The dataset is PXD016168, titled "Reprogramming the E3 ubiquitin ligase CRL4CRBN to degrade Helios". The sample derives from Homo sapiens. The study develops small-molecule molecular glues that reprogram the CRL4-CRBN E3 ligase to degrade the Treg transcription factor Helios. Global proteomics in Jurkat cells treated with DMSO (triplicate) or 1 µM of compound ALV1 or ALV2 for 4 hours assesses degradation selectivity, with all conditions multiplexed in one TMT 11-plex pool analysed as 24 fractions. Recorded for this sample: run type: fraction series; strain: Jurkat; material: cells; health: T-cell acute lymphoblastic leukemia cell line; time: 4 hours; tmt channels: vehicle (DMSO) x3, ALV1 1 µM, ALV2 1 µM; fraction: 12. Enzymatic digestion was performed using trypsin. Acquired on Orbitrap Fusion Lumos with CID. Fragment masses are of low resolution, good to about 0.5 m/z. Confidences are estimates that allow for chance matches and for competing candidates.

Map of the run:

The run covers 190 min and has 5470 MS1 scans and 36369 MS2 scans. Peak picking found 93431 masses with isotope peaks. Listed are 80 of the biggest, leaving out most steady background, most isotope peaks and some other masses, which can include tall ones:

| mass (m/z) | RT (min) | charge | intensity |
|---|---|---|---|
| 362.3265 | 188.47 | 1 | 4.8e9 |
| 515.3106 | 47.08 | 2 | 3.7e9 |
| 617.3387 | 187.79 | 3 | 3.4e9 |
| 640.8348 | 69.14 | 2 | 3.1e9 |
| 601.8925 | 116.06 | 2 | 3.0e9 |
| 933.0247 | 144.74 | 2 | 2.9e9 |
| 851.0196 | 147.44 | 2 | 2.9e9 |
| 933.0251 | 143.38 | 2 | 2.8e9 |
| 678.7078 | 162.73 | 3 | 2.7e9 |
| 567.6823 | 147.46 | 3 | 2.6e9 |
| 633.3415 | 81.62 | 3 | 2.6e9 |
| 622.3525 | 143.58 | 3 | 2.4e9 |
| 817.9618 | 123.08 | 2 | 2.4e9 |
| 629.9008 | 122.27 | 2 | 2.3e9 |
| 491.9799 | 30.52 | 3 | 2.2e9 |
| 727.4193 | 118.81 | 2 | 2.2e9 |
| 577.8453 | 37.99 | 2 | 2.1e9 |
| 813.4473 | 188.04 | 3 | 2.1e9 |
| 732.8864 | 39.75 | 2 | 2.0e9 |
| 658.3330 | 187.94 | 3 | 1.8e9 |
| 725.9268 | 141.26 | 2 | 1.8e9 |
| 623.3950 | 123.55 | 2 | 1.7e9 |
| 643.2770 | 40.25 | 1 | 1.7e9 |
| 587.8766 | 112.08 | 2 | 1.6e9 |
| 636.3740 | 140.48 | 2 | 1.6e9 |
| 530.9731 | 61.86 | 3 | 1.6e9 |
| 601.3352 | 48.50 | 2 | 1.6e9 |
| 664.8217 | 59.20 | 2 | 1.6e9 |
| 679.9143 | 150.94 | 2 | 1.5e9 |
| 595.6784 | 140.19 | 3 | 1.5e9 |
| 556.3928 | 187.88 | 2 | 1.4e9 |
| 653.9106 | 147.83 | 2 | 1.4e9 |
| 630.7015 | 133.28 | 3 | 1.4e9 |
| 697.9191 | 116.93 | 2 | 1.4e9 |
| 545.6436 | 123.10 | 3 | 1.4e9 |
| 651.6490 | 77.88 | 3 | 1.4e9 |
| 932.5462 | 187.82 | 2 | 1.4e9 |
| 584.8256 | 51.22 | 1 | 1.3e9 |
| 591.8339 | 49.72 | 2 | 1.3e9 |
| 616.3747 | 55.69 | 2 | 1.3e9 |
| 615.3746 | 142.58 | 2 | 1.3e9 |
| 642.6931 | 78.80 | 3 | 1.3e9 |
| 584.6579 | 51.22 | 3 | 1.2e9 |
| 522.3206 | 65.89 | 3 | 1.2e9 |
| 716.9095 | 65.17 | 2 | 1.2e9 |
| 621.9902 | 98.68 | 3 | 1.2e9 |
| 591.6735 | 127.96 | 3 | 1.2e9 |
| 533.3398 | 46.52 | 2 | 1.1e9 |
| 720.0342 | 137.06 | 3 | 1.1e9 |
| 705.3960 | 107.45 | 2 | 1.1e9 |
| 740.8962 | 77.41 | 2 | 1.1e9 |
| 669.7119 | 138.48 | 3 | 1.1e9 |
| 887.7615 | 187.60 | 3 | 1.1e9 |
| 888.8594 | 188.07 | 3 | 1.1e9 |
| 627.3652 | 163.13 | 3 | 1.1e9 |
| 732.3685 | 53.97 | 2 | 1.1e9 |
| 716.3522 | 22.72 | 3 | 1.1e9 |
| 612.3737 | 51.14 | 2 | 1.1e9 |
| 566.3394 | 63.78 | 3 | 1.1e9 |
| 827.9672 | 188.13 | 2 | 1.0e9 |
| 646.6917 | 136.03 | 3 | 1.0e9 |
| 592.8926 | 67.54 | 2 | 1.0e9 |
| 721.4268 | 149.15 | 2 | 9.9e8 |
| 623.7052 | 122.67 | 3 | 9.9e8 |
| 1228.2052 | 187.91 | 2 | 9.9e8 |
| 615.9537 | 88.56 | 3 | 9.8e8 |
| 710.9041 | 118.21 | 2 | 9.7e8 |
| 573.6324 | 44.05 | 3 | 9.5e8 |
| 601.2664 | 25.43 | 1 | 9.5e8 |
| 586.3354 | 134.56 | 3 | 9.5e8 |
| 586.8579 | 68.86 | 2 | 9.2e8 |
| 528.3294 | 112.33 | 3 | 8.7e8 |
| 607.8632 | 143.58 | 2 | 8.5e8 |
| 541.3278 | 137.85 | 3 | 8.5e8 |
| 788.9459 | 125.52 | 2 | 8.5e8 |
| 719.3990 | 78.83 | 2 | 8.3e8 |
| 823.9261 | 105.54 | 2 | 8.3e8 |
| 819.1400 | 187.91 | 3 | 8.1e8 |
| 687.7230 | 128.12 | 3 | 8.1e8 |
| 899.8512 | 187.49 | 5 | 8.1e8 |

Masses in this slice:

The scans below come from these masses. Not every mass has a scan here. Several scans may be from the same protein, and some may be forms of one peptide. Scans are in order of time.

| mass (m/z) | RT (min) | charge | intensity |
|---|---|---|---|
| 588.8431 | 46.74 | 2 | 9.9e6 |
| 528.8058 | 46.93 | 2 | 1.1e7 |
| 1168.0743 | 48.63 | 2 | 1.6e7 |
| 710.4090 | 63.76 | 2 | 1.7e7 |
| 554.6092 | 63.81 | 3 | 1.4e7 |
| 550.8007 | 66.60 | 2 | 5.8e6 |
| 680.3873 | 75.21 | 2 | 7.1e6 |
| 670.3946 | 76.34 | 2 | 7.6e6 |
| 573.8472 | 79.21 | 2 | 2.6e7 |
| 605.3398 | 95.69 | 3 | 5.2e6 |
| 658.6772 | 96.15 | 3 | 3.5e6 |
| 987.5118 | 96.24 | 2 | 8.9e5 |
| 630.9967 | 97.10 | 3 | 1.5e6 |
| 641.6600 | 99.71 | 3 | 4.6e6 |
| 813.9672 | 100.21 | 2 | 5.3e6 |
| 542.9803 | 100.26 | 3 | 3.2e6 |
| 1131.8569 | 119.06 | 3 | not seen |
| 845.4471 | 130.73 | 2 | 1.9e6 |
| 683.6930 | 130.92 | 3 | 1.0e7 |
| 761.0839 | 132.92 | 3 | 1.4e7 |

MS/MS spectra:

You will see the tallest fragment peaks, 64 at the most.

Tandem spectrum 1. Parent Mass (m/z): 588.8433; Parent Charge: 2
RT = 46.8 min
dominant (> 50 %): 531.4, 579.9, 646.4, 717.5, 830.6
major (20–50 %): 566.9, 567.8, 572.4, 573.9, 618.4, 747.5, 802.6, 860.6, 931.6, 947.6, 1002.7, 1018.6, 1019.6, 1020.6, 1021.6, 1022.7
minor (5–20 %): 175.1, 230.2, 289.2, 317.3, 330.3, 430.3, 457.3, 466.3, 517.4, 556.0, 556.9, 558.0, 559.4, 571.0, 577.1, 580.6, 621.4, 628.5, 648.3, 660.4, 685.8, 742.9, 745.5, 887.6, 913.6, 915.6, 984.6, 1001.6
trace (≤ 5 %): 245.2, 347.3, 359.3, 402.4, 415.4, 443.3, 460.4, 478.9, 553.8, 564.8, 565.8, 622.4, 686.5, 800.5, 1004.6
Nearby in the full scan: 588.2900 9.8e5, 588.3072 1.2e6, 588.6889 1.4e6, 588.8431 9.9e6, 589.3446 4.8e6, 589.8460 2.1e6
Proposed sequence: (+229.16)-SLESVGISR [secure, 99%]
Source protein: Phosphatidylinositol 4-phosphate 3-kinase C2 domain-containing subunit beta (PIK3C2B, O00750)
What each peak is:
175.1,y1
245.2,y2-NH3
289.2,a1
317.3,b1
402.4,a2
430.3,b2
531.4,y5
559.4,b3
579.9,precursor-H2O++
618.4,y6
628.5,b4-H2O
646.4,b4
745.5,b5
747.5,y7
802.6,b6
860.6,y8
915.6,b7
984.6,b8-H2O
1002.7,b8

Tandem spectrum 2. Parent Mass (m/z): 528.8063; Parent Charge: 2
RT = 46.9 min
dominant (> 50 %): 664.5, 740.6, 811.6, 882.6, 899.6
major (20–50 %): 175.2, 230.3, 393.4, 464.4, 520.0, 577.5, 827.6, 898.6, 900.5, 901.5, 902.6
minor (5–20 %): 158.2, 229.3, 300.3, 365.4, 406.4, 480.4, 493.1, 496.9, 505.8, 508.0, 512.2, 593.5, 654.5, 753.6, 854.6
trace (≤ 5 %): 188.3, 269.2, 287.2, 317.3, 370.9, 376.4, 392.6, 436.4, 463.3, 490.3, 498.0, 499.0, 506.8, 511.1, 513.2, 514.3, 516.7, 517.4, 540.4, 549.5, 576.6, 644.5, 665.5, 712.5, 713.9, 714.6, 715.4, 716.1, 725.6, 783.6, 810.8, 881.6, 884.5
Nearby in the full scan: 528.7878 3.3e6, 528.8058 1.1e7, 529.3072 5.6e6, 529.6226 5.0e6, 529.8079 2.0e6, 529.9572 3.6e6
Proposed sequence: (+229.16)-YALYAAR [secure, 99%]
Source protein: Isoform 2 of Ubiquitin carboxyl-terminal hydrolase 42 (USP42, Q9H9J4-2) (or a close relative)
What each peak is:
158.2,y1-NH3
175.2,y1
229.3,y2-NH3
300.3,y3-NH3
317.3,y3
365.4,a1
393.4,b1
436.4,a2
463.3,y4-NH3
464.4,b2
480.4,y4
520.0,precursor-H2O++
549.5,a3
577.5,b3
593.5,y5
664.5,y6
665.5,y6 isotope
712.5,a4
740.6,b4
783.6,a5
811.6,b5
854.6,a6
882.6,b6

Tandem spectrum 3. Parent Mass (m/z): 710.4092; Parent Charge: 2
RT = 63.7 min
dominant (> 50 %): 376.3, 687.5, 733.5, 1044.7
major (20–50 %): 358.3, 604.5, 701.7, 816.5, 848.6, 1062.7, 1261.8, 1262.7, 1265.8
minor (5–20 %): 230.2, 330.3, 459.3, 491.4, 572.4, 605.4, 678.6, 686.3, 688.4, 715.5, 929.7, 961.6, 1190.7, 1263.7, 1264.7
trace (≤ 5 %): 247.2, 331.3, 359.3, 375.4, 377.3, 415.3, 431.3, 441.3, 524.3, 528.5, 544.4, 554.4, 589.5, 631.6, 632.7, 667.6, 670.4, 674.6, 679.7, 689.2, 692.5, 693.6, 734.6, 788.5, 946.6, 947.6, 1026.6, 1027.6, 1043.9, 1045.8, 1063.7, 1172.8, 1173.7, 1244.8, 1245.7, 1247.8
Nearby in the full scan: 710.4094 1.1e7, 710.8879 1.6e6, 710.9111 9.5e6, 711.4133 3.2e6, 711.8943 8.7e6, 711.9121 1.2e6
Proposed sequence: (+229.16)-QTLDELDK(+229.16) [secure, 99%]
Source protein: Hyaluronan mediated motility receptor (HMMR, O75330)
What each peak is:
330.3,a1
358.3,b1
376.3,y1
377.3,y1 isotope
431.3,a2
441.3,b2-H2O
459.3,b2
491.4,y2
544.4,a3
554.4,b3-H2O
572.4,b3
604.5,y3
605.4,y3 isotope
670.4,b4-NH3
687.5,b4
688.4,b4 isotope
701.7,precursor-H2O++
715.5,y4-H2O
733.5,y4
734.6,y4 isotope
788.5,a5
816.5,b5
848.6,y5
929.7,b6
961.6,y6
1026.6,b7-H2O
1044.7,b7
1045.8,b7 isotope
1062.7,y7
1063.7,y7 isotope

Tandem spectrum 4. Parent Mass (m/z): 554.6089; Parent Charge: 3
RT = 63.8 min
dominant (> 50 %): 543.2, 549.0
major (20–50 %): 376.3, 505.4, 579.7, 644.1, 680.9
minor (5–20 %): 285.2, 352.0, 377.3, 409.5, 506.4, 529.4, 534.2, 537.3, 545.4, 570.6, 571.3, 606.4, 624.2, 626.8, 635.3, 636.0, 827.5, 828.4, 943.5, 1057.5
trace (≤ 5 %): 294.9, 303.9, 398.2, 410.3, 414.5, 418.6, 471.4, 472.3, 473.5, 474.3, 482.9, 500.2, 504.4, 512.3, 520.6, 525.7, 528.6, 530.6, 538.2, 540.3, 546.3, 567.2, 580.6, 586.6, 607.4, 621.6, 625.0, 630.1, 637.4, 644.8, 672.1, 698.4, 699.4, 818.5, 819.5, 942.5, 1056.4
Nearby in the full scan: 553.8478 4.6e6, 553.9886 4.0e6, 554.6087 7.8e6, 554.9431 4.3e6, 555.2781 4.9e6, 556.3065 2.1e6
Proposed sequence: FHINWEDNTEK(+229.16) [secure, 99%]
Source protein: Histone chaperone ASF1A (ASF1A, Q9Y294)
What each peak is:
285.2,b2
376.3,y1
377.3,y1 isotope
398.2,b3
409.5,y5-H2O++
482.9,y6++
505.4,y2
512.3,b4
549.0,precursor-H2O+++
570.6,b9-H2O++
579.7,b9++
606.4,y3
607.4,y3 isotope
635.3,b10-NH3++ or b10-H2O++
644.1,b10++
698.4,b5
827.5,b6
942.5,b7
1056.4,b8

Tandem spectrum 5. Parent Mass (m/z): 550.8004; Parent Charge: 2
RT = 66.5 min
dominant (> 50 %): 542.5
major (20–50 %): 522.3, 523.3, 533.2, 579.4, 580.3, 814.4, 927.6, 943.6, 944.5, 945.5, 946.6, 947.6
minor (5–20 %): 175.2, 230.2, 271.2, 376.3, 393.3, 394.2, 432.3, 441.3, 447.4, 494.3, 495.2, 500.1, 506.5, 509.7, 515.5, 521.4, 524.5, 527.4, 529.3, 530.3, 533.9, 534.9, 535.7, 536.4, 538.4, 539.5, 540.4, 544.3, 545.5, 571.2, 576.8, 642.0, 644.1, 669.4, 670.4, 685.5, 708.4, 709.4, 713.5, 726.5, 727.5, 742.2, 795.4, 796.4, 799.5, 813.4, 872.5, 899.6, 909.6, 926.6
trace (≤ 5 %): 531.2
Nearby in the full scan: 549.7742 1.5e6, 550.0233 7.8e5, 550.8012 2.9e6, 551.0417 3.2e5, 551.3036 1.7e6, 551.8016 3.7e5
Proposed sequence: (+229.16)-YEFGSLR [secure, 99%]
Source protein: Phosphatidylinositol 4-phosphate 3-kinase C2 domain-containing subunit beta (PIK3C2B, O00750)
What each peak is:
175.2,y1
271.2,y2-NH3
393.3,b1
432.3,y4
494.3,a2
522.3,b2
579.4,y5
669.4,b3
708.4,y6 or b4-H2O
726.5,b4
795.4,b5-H2O
813.4,b5
926.6,b6

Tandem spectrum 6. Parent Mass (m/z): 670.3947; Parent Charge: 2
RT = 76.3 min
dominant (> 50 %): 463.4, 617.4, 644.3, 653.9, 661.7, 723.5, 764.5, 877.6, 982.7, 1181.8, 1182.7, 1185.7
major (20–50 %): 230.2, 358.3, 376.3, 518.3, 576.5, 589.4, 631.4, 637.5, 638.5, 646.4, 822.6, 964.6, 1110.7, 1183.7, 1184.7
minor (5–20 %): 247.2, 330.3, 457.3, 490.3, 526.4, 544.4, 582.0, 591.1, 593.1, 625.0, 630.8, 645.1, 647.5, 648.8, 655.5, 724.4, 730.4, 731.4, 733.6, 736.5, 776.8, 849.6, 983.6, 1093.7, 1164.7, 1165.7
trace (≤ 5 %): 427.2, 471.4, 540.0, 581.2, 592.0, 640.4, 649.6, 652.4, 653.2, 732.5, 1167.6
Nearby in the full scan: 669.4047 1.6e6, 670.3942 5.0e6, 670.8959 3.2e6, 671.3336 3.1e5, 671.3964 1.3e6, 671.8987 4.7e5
Proposed sequence: (+229.16)-QC(+57.02)VFISK(+229.16) [secure, 99%]
Source protein: ATPase PAAT (PAAT, Q9H8K7)
What each peak is:
330.3,a1
358.3,b1
376.3,y1
463.4,y2
490.3,a2
518.3,b2
576.5,y3
589.4,a3
617.4,b3
661.7,precursor-H2O++
723.5,y4
724.4,y4 isotope
736.5,a4
764.5,b4
822.6,y5
849.6,a5
877.6,b5
964.6,b6
982.7,y6
983.6,y6 isotope

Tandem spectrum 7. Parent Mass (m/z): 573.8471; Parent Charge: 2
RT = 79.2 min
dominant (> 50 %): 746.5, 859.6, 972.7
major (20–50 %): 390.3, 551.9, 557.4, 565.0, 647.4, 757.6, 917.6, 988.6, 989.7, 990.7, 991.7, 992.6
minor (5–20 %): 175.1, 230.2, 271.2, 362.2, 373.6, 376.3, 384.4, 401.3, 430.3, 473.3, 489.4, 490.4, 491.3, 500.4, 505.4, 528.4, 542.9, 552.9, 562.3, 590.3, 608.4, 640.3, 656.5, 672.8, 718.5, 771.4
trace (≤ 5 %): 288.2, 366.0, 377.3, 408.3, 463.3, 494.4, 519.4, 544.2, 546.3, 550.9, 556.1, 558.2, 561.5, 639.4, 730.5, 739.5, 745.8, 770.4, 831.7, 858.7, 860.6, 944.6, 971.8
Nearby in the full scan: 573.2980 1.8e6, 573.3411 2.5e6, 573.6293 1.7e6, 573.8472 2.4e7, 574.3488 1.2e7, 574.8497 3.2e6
Proposed sequence: (+229.16)-C(+57.02)TVGVLLR [secure, 99%]
Source protein: ATP-dependent RNA helicase A (DHX9, Q08211)
What each peak is:
175.1,y1
271.2,y2-NH3
288.2,y2
362.2,a1
384.4,y3-NH3
390.3,b1
401.3,y3
463.3,a2
473.3,b2-H2O
491.3,b2
500.4,y4
557.4,y5
558.2,y5 isotope
562.3,a3
565.0,precursor-H2O++
590.3,b3
647.4,b4
656.5,y6
718.5,a5
739.5,y7-H2O
746.5,b5
757.6,y7
859.6,b6
860.6,b6 isotope
944.6,a7
972.7,b7

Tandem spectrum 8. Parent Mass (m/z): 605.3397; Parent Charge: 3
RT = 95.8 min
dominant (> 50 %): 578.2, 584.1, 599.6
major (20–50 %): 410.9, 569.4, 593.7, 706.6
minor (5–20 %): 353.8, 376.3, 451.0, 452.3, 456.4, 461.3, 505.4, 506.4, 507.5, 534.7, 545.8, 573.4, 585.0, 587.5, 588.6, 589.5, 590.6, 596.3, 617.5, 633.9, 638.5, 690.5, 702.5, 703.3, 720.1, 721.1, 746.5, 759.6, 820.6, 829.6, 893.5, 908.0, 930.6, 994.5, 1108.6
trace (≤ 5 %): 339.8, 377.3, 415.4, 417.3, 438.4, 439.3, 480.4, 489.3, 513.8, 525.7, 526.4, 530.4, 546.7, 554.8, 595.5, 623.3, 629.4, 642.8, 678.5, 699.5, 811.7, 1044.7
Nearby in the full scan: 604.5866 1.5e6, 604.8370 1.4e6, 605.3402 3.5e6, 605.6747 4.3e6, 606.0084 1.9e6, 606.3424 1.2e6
Proposed sequence: (+229.16)-IILHNTM(+15.99)ESLLER [secure, 99%]
Source protein: Synaptobrevin homolog YKT6 (YKT6, O15498)
What each peak is:
353.8,b4++
410.9,b5++
417.3,y3
456.4,b2
461.3,b6++
530.4,y4
545.8,y9-H2O++
554.8,y9++
569.4,b3
617.5,y5
699.5,b10++
706.6,b4
746.5,y6
820.6,b5 or b12++
893.5,y7
994.5,y8
1108.6,y9

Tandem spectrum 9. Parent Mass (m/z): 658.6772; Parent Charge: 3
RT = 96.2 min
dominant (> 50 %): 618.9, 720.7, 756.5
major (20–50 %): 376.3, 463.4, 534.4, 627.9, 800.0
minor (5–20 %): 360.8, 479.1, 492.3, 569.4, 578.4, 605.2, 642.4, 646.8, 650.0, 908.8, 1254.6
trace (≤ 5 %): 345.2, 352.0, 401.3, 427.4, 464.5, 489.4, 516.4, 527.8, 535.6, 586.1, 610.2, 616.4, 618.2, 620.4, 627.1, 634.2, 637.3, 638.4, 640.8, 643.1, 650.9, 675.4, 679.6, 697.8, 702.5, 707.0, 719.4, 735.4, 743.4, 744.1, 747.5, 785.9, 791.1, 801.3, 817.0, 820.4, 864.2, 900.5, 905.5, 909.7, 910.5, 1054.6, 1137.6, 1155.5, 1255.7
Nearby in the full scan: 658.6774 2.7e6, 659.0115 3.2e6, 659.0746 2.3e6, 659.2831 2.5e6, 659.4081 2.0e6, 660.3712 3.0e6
Proposed sequence: (+229.16)-NNM(+15.99)TNYATVWASK(+229.16) [secure, 99%]
Source protein: ATP-dependent RNA helicase A (DHX9, Q08211)
What each peak is:
360.8,y4++
376.3,y1
463.4,y2
464.5,y2 isotope
492.3,b6++
516.4,y3-H2O
527.8,b7++
534.4,y3
535.6,y3 isotope
605.2,b3
618.9,b9-H2O++
627.9,b9++
702.5,y4-H2O
720.7,b10++
747.5,b11-H2O++
756.5,b11++
791.1,b12-H2O++
800.0,b12++
820.4,b5
1054.6,b7
1155.5,b8
1254.6,b9
1255.7,b9 isotope

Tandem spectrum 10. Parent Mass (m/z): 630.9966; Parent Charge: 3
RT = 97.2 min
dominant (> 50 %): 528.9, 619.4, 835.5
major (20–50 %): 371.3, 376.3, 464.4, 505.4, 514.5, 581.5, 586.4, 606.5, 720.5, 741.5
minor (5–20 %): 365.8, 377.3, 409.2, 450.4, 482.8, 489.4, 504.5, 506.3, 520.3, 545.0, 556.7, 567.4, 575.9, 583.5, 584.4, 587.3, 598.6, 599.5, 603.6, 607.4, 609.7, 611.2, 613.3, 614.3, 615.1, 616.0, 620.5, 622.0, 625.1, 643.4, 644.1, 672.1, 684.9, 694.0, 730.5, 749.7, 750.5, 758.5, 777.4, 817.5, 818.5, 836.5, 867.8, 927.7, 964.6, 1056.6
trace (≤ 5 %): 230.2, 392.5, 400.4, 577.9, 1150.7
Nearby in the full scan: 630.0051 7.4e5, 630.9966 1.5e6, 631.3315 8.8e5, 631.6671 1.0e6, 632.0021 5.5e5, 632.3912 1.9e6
Against scan 4, the neutral mass is about 229.16 Da heavier. The peaks in common include scan 4's y1, y2, y3 and y6++. Moved by the same mass, divided by the ion's charge: that scan's b2 to 514.5, b4 to 741.5, b5 to 927.7, b6 to 1056.6, b9++ to 694.0.
Proposed sequence: (+229.16)-FHINWEDNTEK(+229.16) [secure, 99%]
Source protein: Histone chaperone ASF1A (ASF1A, Q9Y294)
What each peak is:
371.3,b4++
376.3,y1
464.4,b5++
482.8,y6++
505.4,y2
506.3,y2 isotope
514.5,b2
528.9,b6++
575.9,y7++
586.4,b7++
599.5,a3
606.5,y3
607.4,y3 isotope
625.1,precursor-H2O+++
643.4,b8++
684.9,b9-H2O++
694.0,b9++
720.5,y4
741.5,b4
749.7,b10-H2O++ or y10-NH3++
835.5,y5
836.5,y5 isotope
927.7,b5
964.6,y6
1056.6,b6
1150.7,y7

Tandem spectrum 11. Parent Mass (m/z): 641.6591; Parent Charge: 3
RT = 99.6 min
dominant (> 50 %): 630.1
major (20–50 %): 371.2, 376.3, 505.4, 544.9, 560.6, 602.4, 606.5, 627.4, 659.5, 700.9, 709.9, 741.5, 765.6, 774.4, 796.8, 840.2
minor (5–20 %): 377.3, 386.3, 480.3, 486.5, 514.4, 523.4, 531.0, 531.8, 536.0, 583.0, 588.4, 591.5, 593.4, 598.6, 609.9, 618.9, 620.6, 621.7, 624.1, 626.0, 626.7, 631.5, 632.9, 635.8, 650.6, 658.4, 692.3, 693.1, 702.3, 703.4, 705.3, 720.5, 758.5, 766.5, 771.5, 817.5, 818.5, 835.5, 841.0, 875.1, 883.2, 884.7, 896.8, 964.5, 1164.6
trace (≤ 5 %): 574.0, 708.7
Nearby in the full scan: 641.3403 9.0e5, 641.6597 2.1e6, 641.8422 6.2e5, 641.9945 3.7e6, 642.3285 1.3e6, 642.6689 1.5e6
Compared with scan 10, this peptide measures about 31.99 Da heavier. The peaks in common include that scan's b4, b4++, y1, y2, y3, y4, y5 and y6. Shifted by that mass, divided by the ion's charge: scan 10's b5++ to 480.3, b6++ to 544.9, b7++ to 602.4, b8++ to 659.5, b9++ to 709.9.
Proposed sequence: (+229.16)-FHINW(+31.99)EDNTEK(+229.16) [probable, 90%]
Source protein: Histone chaperone ASF1A (ASF1A, Q9Y294)
What each peak is:
371.2,b4++
376.3,y1
377.3,b1
480.3,b5++
486.5,a2
505.4,y2
514.4,b2
536.0,b6-H2O++
544.9,b6++
583.0,y7-H2O++
588.4,y3-H2O
593.4,b7-H2O++
602.4,b7++
606.5,y3
627.4,b3
635.8,precursor-H2O+++
659.5,b8++
700.9,b9-H2O++
703.4,y4-NH3
705.3,y9++
709.9,b9++
720.5,y4
741.5,b4
765.6,b10-H2O++ or y10-NH3++
774.4,b10++ or y10++
817.5,y5-H2O
818.5,y5-NH3
835.5,y5
964.5,y6
1164.6,y7-H2O

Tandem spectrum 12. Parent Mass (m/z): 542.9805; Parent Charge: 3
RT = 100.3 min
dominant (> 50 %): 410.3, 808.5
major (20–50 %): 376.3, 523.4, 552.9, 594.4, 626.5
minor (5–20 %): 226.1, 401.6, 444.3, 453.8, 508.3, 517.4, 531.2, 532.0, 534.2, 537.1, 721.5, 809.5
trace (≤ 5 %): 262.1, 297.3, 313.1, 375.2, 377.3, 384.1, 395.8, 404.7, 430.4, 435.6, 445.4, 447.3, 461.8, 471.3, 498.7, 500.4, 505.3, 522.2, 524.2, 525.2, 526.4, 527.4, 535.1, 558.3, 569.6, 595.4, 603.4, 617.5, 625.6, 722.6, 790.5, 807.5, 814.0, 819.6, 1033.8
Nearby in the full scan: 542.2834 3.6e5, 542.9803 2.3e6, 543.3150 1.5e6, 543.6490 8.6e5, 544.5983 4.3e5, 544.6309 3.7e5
Proposed sequence: (+229.16)-IQSYSPQAFK(+229.16) [secure, 99%]
Source protein: Serine/threonine-protein kinase LATS1 (LATS1, O95835)
What each peak is:
376.3,y1
377.3,y1 isotope
404.7,b5++
410.3,y5++
444.3,b6-H2O++
505.3,y2-H2O
508.3,b7-H2O++
517.4,b7++
523.4,y2
524.2,y2 isotope
537.1,precursor-H2O+++
552.9,b8++
594.4,y3
595.4,y3 isotope
617.5,b9-H2O++
626.5,b9++
721.5,b4
790.5,b5-H2O
808.5,b5
809.5,b5 isotope
819.6,y5

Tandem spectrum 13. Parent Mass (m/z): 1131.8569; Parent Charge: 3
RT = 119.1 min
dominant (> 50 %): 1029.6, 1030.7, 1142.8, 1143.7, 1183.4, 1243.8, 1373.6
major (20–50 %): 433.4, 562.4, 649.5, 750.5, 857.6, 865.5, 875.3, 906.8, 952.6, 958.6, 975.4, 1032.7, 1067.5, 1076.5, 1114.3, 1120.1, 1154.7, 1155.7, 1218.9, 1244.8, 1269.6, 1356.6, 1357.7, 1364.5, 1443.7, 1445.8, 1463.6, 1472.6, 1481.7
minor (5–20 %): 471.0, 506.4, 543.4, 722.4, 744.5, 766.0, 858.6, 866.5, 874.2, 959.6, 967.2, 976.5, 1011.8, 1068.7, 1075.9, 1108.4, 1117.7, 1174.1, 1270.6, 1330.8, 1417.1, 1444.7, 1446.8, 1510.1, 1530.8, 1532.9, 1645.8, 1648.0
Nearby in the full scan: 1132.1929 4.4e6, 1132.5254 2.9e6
Proposed sequence: (+229.16)-EALSNLTALTSDSDTDSSSDSDSDTSEGK(+229.16) [secure, 99%]
Source protein: Small ribosomal subunit protein mS39 (PTCD3, Q96EY7)
What each peak is:
433.4,y2
543.4,b3
562.4,y3
649.5,y4
722.4,y12++
744.5,b5
750.5,y5
766.0,y13++
857.6,b6
858.6,b6 isotope
865.5,y6
866.5,y6 isotope
874.2,y15++
875.3,b15++
952.6,y7
958.6,b7
959.6,b7 isotope
967.2,b17-H2O++
1029.6,b8
1030.7,b8 isotope
1032.7,y18++
1067.5,y8
1068.7,y8 isotope
1075.9,y19++
1117.7,y20-H2O++
1142.8,b9
1143.7,b9 isotope
1154.7,y9
1155.7,y9 isotope
1174.1,y21-H2O++
1183.4,y21++
1218.9,y22++
1243.8,b10
1244.8,b10 isotope
1269.6,y10
1270.6,y10 isotope
1330.8,b11
1356.6,y11
1357.7,y11 isotope
1417.1,b26++ or y26-H2O++
1443.7,y12
1444.7,y12 isotope
1445.8,b12
1446.8,b12 isotope
1530.8,y13
1532.9,b13
1645.8,y14
1648.0,b14

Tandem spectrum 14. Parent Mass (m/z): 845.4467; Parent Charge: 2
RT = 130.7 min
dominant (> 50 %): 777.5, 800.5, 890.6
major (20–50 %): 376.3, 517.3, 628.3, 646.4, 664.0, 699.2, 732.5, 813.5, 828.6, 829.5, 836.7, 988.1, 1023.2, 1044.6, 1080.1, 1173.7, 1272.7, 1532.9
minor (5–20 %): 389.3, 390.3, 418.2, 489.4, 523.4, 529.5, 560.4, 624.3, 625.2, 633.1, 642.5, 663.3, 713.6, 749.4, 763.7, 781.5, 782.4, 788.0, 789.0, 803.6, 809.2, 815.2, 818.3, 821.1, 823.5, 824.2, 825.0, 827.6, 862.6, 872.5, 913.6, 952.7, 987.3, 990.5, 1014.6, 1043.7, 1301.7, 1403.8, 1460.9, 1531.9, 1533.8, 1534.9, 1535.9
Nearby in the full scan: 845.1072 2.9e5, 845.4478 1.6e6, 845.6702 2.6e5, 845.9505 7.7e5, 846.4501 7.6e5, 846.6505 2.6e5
Proposed sequence: (+229.16)-GMVEMIPNAETLR [secure, 99%]
Source protein: Phosphatidylinositol 4-phosphate 3-kinase C2 domain-containing subunit beta (PIK3C2B, O00750)
What each peak is:
389.3,y3
390.3,a2
418.2,b2
489.4,a3
517.3,b3
646.4,b4
749.4,a5
777.5,b5
800.5,y7
836.7,precursor-H2O++
862.6,a6
872.5,b6-H2O
890.6,b6
913.6,y8
1044.6,y9
1173.7,y10
1272.7,y11
1301.7,b10
1403.8,y12

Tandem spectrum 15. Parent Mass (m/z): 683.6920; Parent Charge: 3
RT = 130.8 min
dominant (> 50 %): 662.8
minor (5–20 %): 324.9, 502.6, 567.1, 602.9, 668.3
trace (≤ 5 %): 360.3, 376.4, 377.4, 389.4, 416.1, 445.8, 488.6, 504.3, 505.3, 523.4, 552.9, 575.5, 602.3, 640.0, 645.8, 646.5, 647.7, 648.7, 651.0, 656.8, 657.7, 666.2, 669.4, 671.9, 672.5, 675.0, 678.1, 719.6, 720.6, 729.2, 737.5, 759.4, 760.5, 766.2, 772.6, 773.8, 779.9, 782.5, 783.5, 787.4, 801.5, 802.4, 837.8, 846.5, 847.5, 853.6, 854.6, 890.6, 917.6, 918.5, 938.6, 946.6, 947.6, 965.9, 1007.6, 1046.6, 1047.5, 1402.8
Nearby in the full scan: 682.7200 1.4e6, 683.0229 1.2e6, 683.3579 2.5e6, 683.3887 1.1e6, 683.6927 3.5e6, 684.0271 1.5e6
Proposed sequence: (+229.16)-RFDEILEASD(-18.01)GIM(+15.99)VAR [probable, 90%]
Source protein: Pyruvate kinase PKM (PKM, P14618)
What each peak is:
324.9,b3++
389.4,b4++
502.6,b6++
567.1,b7++
648.7,b3
662.8,y6
678.1,precursor-H2O+++
779.9,b12++
846.5,y8
917.6,y9
1046.6,y10

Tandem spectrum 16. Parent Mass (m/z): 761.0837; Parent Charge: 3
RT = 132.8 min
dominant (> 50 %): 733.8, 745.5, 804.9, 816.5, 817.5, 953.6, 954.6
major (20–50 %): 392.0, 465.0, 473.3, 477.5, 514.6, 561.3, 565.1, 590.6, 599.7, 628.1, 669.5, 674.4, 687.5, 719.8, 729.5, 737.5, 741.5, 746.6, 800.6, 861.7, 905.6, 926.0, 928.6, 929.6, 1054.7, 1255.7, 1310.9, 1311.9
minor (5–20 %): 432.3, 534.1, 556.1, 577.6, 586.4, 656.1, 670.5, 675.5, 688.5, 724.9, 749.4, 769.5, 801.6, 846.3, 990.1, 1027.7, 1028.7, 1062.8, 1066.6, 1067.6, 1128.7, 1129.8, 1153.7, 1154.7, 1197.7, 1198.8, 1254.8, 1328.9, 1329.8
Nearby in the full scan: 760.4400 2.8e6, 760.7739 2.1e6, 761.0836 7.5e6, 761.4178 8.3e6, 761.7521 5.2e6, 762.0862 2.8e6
Proposed sequence: (+229.16)-NELTIQVTSLHAALEQER [secure, 99%]
Source protein: G kinase-anchoring protein 1 (GKAP1, Q5VSY0)
What each peak is:
432.3,y3
473.3,b2
477.5,y8++
534.1,y9++
561.3,y4
577.6,y10++
586.4,b3
628.1,y11++
656.1,b10-H2O++
669.5,b4-H2O
674.4,y5
675.5,y5 isotope
687.5,b4
688.5,b4 isotope
733.8,b11++
741.5,y13++
745.5,y6
746.6,y6 isotope
800.6,b5
801.6,b5 isotope
804.9,b13++
816.5,y7
817.5,y7 isotope
926.0,b15++
928.6,b6
929.6,b6 isotope
953.6,y8
1027.7,b7
1066.6,y9
1128.7,b8
1129.8,b8 isotope
1153.7,y10
1197.7,b9-H2O
1198.8,b9-H2O isotope
1254.8,y11
1310.9,b10-H2O
1328.9,b10

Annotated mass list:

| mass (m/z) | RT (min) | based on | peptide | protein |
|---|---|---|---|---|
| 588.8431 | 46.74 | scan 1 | (+229.16)-SLESVGISR | PIK3C2B |
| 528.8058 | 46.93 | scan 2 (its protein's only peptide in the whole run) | (+229.16)-YALYAAR | USP42 (or a close relative) (rests on one peptide) |
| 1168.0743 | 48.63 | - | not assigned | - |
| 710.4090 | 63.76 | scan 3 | (+229.16)-QTLDELDK(+229.16) | HMMR |
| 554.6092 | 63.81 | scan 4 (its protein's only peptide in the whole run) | FHINWEDNTEK(+229.16) | ASF1A (rests on one peptide) |
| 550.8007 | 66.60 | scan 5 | (+229.16)-YEFGSLR | PIK3C2B |
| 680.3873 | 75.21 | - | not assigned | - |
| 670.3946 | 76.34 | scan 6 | (+229.16)-QC(+57.02)VFISK(+229.16) | PAAT |
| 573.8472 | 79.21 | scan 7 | (+229.16)-C(+57.02)TVGVLLR | DHX9 |
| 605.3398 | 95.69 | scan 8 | (+229.16)-IILHNTM(+15.99)ESLLER | YKT6 |
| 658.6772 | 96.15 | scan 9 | (+229.16)-NNM(+15.99)TNYATVWASK(+229.16) | DHX9 |
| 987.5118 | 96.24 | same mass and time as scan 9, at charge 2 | (+229.16)-NNM(+15.99)TNYATVWASK(+229.16) | DHX9 |
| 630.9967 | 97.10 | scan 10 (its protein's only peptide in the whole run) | (+229.16)-FHINWEDNTEK(+229.16) | ASF1A (rests on one peptide) |
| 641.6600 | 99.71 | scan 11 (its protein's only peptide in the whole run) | (+229.16)-FHINW(+31.99)EDNTEK(+229.16) | ASF1A (rests on one peptide) |
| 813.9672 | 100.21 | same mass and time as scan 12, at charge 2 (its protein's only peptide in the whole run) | (+229.16)-IQSYSPQAFK(+229.16) | LATS1 (rests on one peptide) |
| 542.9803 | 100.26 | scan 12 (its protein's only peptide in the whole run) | (+229.16)-IQSYSPQAFK(+229.16) | LATS1 (rests on one peptide) |
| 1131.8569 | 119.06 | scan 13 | (+229.16)-EALSNLTALTSDSDTDSSSDSDSDTSEGK(+229.16) | PTCD3 |
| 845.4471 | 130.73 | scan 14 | (+229.16)-GMVEMIPNAETLR | PIK3C2B |
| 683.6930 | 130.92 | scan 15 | (+229.16)-RFDEILEASD(-18.01)GIM(+15.99)VAR | PKM |
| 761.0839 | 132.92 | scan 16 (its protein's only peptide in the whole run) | (+229.16)-NELTIQVTSLHAALEQER | GKAP1 (rests on one peptide) |

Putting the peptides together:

- Scans 1, 5 and 14: 3 peptides of Phosphatidylinositol 4-phosphate 3-kinase C2 domain-containing subunit beta (PIK3C2B, O00750). These scans cover residues 13-21, 806-812 and 1127-1139 of its 1634 residues.
- Scans 7 and 9: 2 peptides of ATP-dependent RNA helicase A (DHX9, Q08211). These scans cover residues 489-496 and 743-755 of its 1270 residues.